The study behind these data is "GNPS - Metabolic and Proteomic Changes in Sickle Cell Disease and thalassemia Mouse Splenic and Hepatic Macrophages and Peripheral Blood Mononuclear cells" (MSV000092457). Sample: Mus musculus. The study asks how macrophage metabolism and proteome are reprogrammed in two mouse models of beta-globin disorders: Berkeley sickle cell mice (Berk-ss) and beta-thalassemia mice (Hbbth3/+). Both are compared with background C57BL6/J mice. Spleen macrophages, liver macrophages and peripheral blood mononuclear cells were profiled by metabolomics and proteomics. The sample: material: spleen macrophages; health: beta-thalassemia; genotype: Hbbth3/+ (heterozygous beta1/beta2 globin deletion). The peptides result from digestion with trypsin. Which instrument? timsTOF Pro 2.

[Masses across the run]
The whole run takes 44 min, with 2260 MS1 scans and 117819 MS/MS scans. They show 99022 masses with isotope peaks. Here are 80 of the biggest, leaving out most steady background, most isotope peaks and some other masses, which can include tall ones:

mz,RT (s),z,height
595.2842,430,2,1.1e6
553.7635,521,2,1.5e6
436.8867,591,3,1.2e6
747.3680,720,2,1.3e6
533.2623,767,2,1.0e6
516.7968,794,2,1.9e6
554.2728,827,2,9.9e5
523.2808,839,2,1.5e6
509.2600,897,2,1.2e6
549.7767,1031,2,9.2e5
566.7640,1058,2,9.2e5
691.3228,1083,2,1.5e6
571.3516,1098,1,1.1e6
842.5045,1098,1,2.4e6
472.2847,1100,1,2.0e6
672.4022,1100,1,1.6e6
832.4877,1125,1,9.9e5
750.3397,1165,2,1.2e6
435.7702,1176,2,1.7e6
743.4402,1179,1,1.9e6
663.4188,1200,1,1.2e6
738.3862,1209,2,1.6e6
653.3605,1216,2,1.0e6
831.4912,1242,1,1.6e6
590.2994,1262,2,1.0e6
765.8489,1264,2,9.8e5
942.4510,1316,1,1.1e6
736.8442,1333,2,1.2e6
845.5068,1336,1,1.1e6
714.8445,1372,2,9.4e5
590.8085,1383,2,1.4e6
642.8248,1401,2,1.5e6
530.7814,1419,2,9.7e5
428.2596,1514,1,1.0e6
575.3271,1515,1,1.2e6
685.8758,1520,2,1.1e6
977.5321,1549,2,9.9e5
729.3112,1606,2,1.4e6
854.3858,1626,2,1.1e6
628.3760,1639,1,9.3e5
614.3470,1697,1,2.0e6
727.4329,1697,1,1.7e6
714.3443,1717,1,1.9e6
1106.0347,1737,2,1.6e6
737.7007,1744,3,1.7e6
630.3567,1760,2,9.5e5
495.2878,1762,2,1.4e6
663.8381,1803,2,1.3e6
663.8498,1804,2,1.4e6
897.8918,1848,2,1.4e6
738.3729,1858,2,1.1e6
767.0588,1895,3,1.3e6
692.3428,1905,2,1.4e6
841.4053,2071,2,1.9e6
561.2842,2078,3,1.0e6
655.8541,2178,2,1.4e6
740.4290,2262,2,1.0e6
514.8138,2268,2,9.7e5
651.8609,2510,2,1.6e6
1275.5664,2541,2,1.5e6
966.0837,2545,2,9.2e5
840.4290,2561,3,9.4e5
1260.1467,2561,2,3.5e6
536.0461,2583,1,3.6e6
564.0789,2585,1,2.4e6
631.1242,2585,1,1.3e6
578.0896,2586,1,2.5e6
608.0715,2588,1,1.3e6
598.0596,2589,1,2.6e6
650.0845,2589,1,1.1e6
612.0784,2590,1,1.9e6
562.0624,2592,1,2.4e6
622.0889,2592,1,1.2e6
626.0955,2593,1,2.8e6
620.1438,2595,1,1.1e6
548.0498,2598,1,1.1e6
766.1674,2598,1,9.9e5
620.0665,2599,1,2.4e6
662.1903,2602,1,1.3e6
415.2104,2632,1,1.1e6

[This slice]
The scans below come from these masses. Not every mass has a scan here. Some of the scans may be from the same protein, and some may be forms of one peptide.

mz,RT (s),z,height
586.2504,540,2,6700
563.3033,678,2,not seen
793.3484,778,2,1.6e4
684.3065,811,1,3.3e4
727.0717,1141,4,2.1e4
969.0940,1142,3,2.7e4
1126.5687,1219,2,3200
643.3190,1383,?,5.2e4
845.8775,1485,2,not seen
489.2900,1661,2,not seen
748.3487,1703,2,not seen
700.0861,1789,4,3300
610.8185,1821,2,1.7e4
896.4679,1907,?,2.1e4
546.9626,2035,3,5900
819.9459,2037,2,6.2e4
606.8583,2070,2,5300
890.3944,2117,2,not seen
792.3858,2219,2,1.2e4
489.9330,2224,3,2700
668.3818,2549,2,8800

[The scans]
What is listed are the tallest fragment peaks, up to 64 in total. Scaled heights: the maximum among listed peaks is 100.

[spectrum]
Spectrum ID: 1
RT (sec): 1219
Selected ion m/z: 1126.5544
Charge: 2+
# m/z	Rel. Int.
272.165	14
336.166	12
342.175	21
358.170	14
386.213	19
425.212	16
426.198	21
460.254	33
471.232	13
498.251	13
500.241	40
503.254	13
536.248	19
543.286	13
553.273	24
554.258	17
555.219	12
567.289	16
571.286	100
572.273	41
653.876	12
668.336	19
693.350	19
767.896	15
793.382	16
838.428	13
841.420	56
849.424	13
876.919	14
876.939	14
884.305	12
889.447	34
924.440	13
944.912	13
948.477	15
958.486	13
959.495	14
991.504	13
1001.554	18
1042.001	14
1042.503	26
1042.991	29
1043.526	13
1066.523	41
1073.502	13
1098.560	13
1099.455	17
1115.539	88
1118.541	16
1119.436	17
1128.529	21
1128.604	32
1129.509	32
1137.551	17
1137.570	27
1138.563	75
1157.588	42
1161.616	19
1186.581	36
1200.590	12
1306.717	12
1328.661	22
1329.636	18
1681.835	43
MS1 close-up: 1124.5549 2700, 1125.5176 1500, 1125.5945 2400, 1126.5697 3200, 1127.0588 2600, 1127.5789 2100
Peaks accounted for: [(386.213, "y3"), (889.447, "y8"), (1115.539, "y10"), (1186.581, "y11"), (1328.661, "y13"), (1681.835, "y16"), (841.420, "y16 2+"), (876.939, "y17 2+"), (358.170, "b3"), (500.241, "b5"), (571.286, "b6"), (668.336, "b7"), (924.440, "b9"), (1066.523, "b11"), (1137.570, "b12"), (553.273, "b6-H2O"), (554.258, "b6-NH3"), (543.286, "a6"), (342.175, "int QAAA"), (425.212, "int APQQ"), (567.289, "int PQQAAA")]
Ranking:
* TQQAAAPQQAAAPEPTSAFNPR, 90%
Source protein: E3 ubiquitin-protein ligase RNF213 (Rnf213, E9Q555)

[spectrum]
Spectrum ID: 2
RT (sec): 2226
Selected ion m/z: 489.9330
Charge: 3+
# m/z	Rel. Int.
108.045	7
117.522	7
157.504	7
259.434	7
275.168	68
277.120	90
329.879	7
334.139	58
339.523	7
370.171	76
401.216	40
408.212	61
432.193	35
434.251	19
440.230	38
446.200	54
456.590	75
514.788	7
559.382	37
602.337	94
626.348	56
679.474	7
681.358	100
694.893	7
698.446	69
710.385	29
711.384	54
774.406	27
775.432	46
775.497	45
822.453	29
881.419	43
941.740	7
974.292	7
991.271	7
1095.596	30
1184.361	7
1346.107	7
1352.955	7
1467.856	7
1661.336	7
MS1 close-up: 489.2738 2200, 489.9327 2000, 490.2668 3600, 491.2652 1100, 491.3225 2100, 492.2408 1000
Peaks accounted for: no ion series assigned
Ranking: unidentified

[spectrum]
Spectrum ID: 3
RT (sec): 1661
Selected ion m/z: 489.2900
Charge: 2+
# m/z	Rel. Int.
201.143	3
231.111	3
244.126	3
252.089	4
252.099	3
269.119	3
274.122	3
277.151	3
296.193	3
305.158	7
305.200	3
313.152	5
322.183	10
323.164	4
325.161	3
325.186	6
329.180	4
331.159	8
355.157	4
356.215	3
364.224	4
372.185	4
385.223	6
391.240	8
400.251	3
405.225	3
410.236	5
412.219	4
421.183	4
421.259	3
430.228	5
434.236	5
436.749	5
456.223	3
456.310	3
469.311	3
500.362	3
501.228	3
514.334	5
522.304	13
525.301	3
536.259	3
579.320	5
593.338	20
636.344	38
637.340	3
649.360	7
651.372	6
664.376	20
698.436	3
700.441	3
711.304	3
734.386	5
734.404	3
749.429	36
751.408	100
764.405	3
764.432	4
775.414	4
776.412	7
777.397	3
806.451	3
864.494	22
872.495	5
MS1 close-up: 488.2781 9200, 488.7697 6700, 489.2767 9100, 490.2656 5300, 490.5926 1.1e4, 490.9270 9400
Peaks accounted for: [(322.183, "y2"), (421.259, "y3"), (522.304, "y4"), (593.338, "y5"), (664.376, "y6"), (751.408, "y7"), (864.494, "y8"), (305.158, "y2-NH3"), (734.386, "y7-NH3"), (296.193, "b3-H2O"), (331.159, "int SAAT")]
Ranking:
* LLSAATVFR, 99%
Source protein: E3 ubiquitin-protein ligase RNF213 (Rnf213, E9Q555)

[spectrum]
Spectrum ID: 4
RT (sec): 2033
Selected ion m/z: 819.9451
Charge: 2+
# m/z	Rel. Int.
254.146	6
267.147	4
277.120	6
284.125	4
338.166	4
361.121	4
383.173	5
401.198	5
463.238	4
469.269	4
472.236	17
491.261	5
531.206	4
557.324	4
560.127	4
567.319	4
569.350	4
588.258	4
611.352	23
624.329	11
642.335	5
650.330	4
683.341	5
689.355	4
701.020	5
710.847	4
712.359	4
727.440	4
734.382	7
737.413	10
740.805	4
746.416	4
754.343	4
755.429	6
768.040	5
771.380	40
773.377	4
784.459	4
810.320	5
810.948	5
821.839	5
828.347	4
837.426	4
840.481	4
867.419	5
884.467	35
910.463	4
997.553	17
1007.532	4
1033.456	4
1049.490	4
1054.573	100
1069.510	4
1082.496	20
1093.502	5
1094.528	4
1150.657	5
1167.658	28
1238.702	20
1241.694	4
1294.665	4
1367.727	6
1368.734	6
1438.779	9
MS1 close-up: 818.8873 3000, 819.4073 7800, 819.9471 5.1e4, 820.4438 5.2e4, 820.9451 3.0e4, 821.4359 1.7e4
Peaks accounted for: [(611.352, "y6"), (771.380, "y7"), (884.467, "y8"), (997.553, "y9"), (1054.573, "y10"), (1167.658, "y11"), (1238.702, "y12"), (1367.727, "y13"), (1438.779, "y14"), (401.198, "b4"), (472.236, "b5"), (642.335, "b7"), (755.429, "b8"), (754.343, "y7-NH3"), (254.146, "b3-H2O"), (567.319, "b6-H2O"), (624.329, "b7-H2O"), (737.413, "b8-H2O"), (727.440, "a8"), (810.948, "prec-H2O 2+"), (1368.734, "y13 iso1")]
Ranking:
* TVAEALGILC[Carbamidomethyl]PNGPVK, 99%
Source protein: Beta-galactosidase (Glb1, P23780)

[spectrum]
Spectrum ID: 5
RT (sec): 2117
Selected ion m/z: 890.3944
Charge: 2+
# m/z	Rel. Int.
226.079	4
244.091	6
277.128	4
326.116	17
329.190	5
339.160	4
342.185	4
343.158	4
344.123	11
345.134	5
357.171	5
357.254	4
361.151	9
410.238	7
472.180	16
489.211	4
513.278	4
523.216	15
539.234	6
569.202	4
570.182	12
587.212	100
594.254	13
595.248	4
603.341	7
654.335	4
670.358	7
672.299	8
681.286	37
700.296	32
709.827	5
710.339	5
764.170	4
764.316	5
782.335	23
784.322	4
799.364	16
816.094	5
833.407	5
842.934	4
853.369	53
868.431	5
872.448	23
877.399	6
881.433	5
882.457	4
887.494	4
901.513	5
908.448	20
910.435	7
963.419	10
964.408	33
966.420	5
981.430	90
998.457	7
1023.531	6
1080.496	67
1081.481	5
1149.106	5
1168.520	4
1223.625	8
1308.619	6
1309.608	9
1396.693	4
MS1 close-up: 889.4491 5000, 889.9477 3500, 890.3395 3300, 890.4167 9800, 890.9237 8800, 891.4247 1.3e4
Peaks accounted for: [(523.216, "y4"), (594.254, "y5"), (681.286, "y6"), (782.335, "y7"), (853.369, "y8"), (981.430, "y9"), (1080.496, "y10"), (1308.619, "y12"), (344.123, "b3"), (472.180, "b4"), (587.212, "b5"), (700.296, "b6"), (799.364, "b7"), (998.457, "b9"), (764.316, "y7-H2O"), (963.419, "y9-H2O"), (964.408, "y9-NH3"), (709.827, "y13-H2O 2+"), (326.116, "b3-H2O"), (569.202, "b5-H2O"), (570.182, "b5-NH3"), (1168.520, "b11-H2O"), (672.299, "a6"), (244.091, "int QD"), (343.158, "int VQD")]
Ranking:
* C[Pyro-carbamidomethyl]TVQDLVQATSAC[Carbamidomethyl]ESK, 70%
* anything else, 30%
Source protein: E3 ubiquitin-protein ligase RNF213 (Rnf213, E9Q555), if the peptide is right

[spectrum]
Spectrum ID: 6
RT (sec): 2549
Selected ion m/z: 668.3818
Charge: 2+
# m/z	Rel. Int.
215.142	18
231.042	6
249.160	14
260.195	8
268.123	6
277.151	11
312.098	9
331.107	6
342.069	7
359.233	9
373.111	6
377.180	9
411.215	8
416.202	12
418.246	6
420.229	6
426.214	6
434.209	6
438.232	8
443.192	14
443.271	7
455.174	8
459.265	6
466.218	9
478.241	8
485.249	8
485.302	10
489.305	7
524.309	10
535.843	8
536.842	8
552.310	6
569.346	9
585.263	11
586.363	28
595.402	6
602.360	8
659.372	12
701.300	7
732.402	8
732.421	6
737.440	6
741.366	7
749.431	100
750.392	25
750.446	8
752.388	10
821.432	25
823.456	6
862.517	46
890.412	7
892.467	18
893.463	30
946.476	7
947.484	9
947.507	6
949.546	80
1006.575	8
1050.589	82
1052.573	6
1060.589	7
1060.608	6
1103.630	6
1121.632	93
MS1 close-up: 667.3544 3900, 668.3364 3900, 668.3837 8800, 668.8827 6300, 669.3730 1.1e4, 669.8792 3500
Peaks accounted for: [(586.363, "y5"), (749.431, "y6"), (862.517, "y7"), (949.546, "y8"), (1050.589, "y9"), (1121.632, "y10"), (215.142, "b2"), (750.392, "b7"), (569.346, "y5-NH3"), (1103.630, "y10-H2O"), (552.310, "y10-H2O 2+"), (732.402, "b7-H2O"), (659.372, "prec-H2O 2+")]
Ranking:
* TLATSLYNLLAR, 99%
Source protein: Beta-galactosidase (Glb1, P23780)

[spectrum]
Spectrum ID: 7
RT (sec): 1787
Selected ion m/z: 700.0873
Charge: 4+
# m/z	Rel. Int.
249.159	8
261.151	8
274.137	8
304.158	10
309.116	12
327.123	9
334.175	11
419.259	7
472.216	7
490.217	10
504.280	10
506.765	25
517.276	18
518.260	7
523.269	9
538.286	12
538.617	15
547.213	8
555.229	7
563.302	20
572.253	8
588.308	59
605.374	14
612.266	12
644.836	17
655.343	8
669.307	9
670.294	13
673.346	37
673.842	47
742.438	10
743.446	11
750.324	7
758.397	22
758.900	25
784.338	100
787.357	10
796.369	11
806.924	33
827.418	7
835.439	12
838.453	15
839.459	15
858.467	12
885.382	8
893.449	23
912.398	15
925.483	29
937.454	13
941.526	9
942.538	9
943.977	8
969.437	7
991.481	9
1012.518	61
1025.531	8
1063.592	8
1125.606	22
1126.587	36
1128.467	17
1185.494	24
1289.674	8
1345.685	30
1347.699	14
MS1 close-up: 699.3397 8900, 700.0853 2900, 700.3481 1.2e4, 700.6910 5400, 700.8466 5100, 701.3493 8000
Peaks accounted for: [(304.158, "y2"), (517.276, "y4"), (588.308, "y5"), (838.453, "y7"), (925.483, "y8"), (1012.518, "y9"), (506.765, "y9 2+"), (1125.606, "y10"), (563.302, "y10 2+"), (644.836, "y11 2+"), (1345.685, "y12"), (673.346, "y12 2+"), (758.397, "y14 2+"), (806.924, "y15 2+"), (538.286, "y15 3+"), (835.439, "y16 2+"), (572.253, "b4"), (669.307, "b5"), (784.338, "b6"), (912.398, "b7"), (1128.467, "b9"), (1185.494, "b10"), (670.294, "b12 2+"), (555.229, "b4-NH3"), (334.175, "int LGY"), (538.617, "y15 3+ iso1"), (673.842, "y12 2+ iso1"), (758.900, "y14 2+ iso1"), (839.459, "y7 iso1")]
Ranking:
* NWRDPDQTDGPGLGYLSSHIANVER, 99%
Source protein: Gelsolin (Gsn, P13020)
Probable co-eluting peptide: LLGYGPGDQAGEAQHGFLLR, charge 3, m/z 700.36; its peaks: b5 504.280, y5 605.374, y6 742.438, y8 941.526

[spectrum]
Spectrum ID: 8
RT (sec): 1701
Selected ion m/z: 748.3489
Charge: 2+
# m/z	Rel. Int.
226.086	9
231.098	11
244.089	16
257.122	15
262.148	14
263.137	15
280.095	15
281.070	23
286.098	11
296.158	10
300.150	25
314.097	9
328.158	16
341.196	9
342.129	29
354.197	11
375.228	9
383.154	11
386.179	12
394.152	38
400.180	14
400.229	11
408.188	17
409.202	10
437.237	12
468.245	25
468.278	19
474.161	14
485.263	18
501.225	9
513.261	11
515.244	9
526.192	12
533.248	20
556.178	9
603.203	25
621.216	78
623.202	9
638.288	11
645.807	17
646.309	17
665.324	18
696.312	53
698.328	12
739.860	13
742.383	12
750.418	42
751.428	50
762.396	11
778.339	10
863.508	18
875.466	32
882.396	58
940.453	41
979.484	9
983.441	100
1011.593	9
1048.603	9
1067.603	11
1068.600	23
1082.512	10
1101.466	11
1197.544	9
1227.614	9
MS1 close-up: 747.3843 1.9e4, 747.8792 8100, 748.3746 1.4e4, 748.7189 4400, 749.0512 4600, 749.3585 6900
Peaks accounted for: [(533.248, "y4"), (696.312, "y5"), (882.396, "y6"), (983.441, "y7"), (1082.512, "y8"), (300.150, "b3"), (513.261, "b5"), (515.244, "y4-H2O")]
Ranking:
* GLENVTWYTC[Carbamidomethyl]PR, 99%
Source protein: E3 ubiquitin-protein ligase RNF213 (Rnf213, E9Q555)

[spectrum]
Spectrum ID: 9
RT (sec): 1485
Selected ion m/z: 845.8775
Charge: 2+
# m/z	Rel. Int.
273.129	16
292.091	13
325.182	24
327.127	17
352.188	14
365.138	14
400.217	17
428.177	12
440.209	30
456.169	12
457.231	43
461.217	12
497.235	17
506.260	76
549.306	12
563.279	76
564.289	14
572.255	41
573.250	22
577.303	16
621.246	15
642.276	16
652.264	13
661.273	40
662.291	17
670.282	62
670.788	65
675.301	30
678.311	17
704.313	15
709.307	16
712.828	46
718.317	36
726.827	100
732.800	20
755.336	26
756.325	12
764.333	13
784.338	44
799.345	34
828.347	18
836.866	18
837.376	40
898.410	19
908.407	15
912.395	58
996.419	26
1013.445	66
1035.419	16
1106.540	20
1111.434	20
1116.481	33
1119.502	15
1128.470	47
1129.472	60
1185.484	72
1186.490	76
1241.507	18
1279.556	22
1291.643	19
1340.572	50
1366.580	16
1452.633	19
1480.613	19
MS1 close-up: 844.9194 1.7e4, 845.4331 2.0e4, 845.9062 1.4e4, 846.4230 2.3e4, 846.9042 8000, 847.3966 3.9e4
Relative to scan 7, this peptide measures about 1106.58 Da lighter. Recurring here: that scan's b4, b6, b7, b9, b10 and b12 2+.
Peaks accounted for: [(352.188, "y3"), (506.260, "y5"), (563.279, "y6"), (678.311, "y7"), (1119.502, "y11"), (457.231, "b3"), (572.255, "b4"), (784.338, "b6"), (912.395, "b7"), (1013.445, "b8"), (1128.470, "b9"), (1185.484, "b10"), (670.282, "b12 2+"), (1452.633, "b13"), (726.827, "b13 2+"), (755.336, "b14 2+"), (440.209, "b3-NH3"), (996.419, "b8-NH3"), (1111.434, "b9-NH3"), (661.273, "b12-H2O 2+"), (718.317, "b13-NH3 2+"), (273.129, "a2"), (836.866, "prec-H2O 2+"), (837.376, "prec-NH3 2+"), (327.127, "int DGPG"), (456.169, "int DPDQ"), (670.788, "b12 2+ iso1"), (1129.472, "b9 iso1"), (1186.490, "b10 iso1")]
Ranking:
* NWRDPDQTDGPGLGY, 99%
Source protein: Gelsolin (Gsn, P13020)

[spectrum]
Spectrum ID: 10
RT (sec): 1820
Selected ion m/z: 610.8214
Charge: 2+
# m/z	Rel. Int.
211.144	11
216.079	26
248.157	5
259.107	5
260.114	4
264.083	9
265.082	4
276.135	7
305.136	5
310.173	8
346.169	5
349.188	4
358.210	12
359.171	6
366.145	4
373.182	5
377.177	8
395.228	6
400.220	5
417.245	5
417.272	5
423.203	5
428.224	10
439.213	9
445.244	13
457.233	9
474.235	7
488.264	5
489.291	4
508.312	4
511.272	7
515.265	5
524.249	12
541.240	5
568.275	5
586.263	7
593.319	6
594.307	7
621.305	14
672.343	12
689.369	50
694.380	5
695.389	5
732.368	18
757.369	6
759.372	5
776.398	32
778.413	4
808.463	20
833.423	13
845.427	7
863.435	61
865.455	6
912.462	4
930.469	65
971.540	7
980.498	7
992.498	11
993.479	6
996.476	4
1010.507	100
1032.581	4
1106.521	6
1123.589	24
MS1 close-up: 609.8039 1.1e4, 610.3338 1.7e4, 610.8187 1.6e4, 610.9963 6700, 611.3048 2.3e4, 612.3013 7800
Peaks accounted for: [(689.369, "y6"), (863.435, "y8"), (1010.507, "y9"), (1123.589, "y10"), (211.144, "b2"), (358.210, "b3"), (445.244, "b4"), (776.398, "b7"), (428.224, "y4-NH3"), (672.343, "y6-NH3"), (759.372, "y7-NH3"), (845.427, "y8-H2O"), (992.498, "y9-H2O"), (993.479, "y9-NH3"), (359.171, "int PFN")]
Ranking:
* PIFSSPFNGVR, 99%
Source protein: Beta-galactosidase (Glb1, P23780)

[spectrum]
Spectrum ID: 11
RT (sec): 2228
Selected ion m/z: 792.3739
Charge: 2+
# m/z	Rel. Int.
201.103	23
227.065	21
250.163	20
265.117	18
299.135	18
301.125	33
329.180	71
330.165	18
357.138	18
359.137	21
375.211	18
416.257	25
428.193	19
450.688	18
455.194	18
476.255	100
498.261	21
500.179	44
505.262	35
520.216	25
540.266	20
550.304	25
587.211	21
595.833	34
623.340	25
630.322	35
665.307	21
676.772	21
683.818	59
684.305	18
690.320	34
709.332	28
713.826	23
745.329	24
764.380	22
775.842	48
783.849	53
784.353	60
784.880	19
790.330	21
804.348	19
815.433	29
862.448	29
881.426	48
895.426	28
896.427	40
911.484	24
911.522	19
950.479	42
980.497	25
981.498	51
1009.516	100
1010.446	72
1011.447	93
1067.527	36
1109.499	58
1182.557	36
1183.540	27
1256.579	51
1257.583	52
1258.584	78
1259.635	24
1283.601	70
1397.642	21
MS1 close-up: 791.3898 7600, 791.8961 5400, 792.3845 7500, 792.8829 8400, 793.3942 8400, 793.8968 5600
Peaks accounted for: [(623.340, "y5"), (881.426, "y7"), (980.497, "y8"), (1067.527, "y9"), (1182.557, "y10"), (1283.601, "y11"), (1397.642, "y12"), (690.320, "y12-H2O 2+"), (500.179, "b4-NH3"), (587.211, "b5-NH3"), (783.849, "prec-NH3 2+"), (784.353, "prec-NH3 2+ iso1")]
Ranking:
* WNTDSVEEFLSEK, 90%
Source protein: Selenoprotein F (Selenof, Q9ERR7)
Probable co-eluting peptide: SIQFVDWC[Carbamidomethyl]PTGFK, charge 2, m/z 792.87; its peaks: b3 329.180, y6 709.332, y8 1010.446, y10 1256.579

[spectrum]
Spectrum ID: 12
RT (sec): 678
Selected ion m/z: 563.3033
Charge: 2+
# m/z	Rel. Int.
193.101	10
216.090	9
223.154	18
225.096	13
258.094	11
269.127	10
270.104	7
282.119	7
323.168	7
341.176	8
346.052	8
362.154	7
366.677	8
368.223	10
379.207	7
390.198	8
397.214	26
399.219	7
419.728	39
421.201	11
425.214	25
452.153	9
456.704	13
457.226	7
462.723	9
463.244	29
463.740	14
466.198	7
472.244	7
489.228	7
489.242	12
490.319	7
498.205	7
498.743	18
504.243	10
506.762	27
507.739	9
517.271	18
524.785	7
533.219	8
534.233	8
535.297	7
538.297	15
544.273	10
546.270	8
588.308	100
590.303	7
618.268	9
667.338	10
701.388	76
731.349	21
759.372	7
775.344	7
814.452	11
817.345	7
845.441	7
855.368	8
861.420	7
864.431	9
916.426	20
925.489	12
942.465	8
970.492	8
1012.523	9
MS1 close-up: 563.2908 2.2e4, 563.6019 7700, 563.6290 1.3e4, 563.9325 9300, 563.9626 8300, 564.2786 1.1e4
Relative to scan 7, the neutral mass is about 1671.73 Da lighter. Shared peaks include scan 7's y4, y5, y8, y9 and y9 2+.
Peaks accounted for: [(517.271, "y4"), (588.308, "y5"), (701.388, "y6"), (419.728, "y7 2+"), (925.489, "y8"), (463.244, "y8 2+"), (1012.523, "y9"), (506.762, "y9 2+"), (425.214, "b4"), (538.297, "b5"), (225.096, "int SH")]
Ranking:
* LSSHIANVER, 99%
Source protein: Gelsolin (Gsn, P13020)

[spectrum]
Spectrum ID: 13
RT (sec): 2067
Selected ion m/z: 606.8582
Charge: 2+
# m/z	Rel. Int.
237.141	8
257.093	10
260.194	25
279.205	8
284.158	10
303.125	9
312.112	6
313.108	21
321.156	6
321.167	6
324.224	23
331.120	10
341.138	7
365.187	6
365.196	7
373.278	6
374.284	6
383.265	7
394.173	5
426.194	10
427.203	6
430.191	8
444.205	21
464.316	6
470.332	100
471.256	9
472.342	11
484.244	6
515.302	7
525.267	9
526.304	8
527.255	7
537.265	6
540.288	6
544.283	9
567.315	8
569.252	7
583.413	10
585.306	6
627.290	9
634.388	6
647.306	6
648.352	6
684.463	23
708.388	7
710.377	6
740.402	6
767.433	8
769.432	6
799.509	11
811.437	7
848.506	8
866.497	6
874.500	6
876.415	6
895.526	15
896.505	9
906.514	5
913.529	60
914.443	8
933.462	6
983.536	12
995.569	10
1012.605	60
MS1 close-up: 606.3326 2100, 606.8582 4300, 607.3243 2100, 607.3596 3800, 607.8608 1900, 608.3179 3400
Peaks accounted for: [(260.194, "y2"), (373.278, "y3"), (470.332, "y4"), (583.413, "y5"), (684.463, "y6"), (913.529, "y8"), (1012.605, "y9"), (895.526, "y8-H2O"), (896.505, "y8-NH3"), (995.569, "y9-NH3"), (324.224, "int LPL"), (331.120, "int DNT"), (430.191, "int VDNT"), (444.205, "int DNTL")]
Ranking:
* SLVDNTLPLLK, 99%
Source protein: E3 ubiquitin-protein ligase RNF213 (Rnf213, E9Q555)

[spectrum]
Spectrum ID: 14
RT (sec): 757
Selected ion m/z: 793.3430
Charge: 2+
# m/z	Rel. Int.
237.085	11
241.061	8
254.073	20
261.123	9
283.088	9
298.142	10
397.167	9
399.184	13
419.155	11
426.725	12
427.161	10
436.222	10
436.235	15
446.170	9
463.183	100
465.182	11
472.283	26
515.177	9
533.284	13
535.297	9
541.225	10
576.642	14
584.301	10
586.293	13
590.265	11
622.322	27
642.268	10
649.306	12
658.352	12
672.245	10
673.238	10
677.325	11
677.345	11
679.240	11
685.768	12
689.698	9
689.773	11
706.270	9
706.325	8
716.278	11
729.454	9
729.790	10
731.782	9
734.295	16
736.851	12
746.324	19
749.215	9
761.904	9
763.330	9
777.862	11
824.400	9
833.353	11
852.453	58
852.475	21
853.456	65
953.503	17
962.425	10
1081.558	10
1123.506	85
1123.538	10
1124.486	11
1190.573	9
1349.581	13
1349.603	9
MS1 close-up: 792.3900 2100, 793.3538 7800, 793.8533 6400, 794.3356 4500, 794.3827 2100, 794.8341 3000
Peaks accounted for: [(463.183, "y4"), (706.270, "y7"), (436.235, "b4"), (535.297, "b5"), (622.322, "b6"), (1123.506, "b11"), (1349.603, "b13"), (399.184, "y4-CH4SO"), (642.268, "y7-CH4SO"), (298.142, "int PEA")]
Ranking:
* AQVHVSEEGGEPEAM[Oxidation], 70%
* anything else, 30%
Source protein: Gelsolin (Gsn, P13020), if the peptide is right

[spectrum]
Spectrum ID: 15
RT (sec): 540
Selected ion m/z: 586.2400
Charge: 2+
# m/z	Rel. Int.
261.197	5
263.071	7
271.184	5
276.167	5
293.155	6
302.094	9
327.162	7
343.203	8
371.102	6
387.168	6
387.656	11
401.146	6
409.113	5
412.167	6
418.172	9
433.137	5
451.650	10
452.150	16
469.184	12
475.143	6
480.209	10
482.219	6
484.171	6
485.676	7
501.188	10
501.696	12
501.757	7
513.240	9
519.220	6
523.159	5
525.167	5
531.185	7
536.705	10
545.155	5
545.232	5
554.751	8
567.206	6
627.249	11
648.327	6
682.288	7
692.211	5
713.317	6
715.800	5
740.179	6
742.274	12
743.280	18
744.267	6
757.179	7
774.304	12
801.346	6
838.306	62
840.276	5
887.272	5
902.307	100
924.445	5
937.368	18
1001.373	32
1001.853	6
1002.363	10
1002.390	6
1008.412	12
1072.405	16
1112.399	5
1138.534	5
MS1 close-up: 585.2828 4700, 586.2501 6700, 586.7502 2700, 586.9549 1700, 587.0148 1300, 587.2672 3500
Peaks accounted for: [(480.209, "y4"), (627.249, "y5"), (742.274, "y6"), (902.307, "y7"), (451.650, "y7 2+"), (1001.373, "y8"), (501.188, "y8 2+"), (1072.405, "y9"), (536.705, "y9 2+"), (545.232, "b5"), (838.306, "y7-CH4SO"), (937.368, "y8-CH4SO"), (1008.412, "y9-CH4SO")]
Ranking:
* VAVC[Carbamidomethyl]DM[Oxidation]M[Oxidation]EGK, 99%
Source protein: Ubiquitin-conjugating enzyme E2 Z (Ube2z, Q3UE37)

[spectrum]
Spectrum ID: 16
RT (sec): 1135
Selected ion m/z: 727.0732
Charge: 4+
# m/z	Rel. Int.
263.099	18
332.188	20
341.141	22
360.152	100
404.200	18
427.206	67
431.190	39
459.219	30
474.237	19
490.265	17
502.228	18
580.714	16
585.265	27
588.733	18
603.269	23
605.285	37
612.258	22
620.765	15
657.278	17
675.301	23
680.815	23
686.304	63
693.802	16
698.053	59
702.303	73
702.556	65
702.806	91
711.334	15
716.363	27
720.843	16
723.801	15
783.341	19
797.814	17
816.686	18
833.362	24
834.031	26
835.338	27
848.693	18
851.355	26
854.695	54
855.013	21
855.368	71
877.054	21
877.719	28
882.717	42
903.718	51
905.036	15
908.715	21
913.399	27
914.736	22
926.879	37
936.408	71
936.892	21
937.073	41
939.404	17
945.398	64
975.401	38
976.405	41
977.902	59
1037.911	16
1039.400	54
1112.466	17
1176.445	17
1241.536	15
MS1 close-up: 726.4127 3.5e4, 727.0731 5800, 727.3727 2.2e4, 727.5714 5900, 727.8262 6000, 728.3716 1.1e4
Peaks accounted for: [(332.188, "y3"), (490.265, "y5"), (605.285, "y6"), (835.338, "y8"), (1039.400, "y10"), (1176.445, "y11"), (588.733, "y11 2+"), (723.801, "y14 2+"), (926.879, "y18 2+"), (854.695, "y25 3+"), (903.718, "y26 3+"), (459.219, "b4"), (877.719, "b26 3+"), (702.303, "y7-H2O"), (975.401, "y10-CH4SO"), (360.152, "int PFD"), (431.190, "int PFDA"), (502.228, "int PFDAA"), (976.405, "y10-CH4SO iso1")]
Ranking:
* VPFDAATLHTSTAM[Oxidation]AAQHGM[Oxidation]DDDGTGQK, 90%
Source protein: Gelsolin (Gsn, P13020)

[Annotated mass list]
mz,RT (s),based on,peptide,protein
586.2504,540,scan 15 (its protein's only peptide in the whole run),VAVC[Carbamidomethyl]DM[Oxidation]M[Oxidation]EGK,Ube2z (rests on one peptide)
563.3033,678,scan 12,LSSHIANVER,Gsn
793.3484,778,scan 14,AQVHVSEEGGEPEAM[Oxidation] (uncertain),"Gsn, if the peptide is right"
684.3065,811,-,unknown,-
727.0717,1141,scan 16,VPFDAATLHTSTAM[Oxidation]AAQHGM[Oxidation]DDDGTGQK,Gsn
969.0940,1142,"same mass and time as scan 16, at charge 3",VPFDAATLHTSTAM[Oxidation]AAQHGM[Oxidation]DDDGTGQK,Gsn
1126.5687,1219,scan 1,TQQAAAPQQAAAPEPTSAFNPR,Rnf213
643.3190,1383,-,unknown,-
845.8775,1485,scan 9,NWRDPDQTDGPGLGY,Gsn
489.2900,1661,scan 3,LLSAATVFR,Rnf213
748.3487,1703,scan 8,GLENVTWYTC[Carbamidomethyl]PR,Rnf213
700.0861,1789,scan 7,NWRDPDQTDGPGLGYLSSHIANVER,Gsn
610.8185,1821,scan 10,PIFSSPFNGVR,Glb1
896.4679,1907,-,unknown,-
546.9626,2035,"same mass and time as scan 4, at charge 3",TVAEALGILC[Carbamidomethyl]PNGPVK,Glb1
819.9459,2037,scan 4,TVAEALGILC[Carbamidomethyl]PNGPVK,Glb1
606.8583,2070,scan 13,SLVDNTLPLLK,Rnf213
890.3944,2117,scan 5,C[Pyro-carbamidomethyl]TVQDLVQATSAC[Carbamidomethyl]ESK (uncertain),"Rnf213, if the peptide is right"
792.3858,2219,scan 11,WNTDSVEEFLSEK,Selenof
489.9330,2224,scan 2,unknown,-
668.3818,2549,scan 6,TLATSLYNLLAR,Glb1

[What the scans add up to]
- Scans 1, 3, 8 and 13: 4 peptides of E3 ubiquitin-protein ligase RNF213 (Rnf213, E9Q555). These scans cover residues 324-345, 1935-1943, 4367-4377 and 4442-4453 of its 5148 residues. Scan 5 may belong here too.
- Scans 4, 6 and 10: 3 peptides of Beta-galactosidase (Glb1, P23780). These scans cover residues 289-300, 385-400 and 432-442 of its 647 residues.
- Scans 7, 9, 12 and 16: 4 peptides of Gelsolin (Gsn, P13020). These scans cover residues 393-445 of its 780 residues. Scan 14 may belong here too.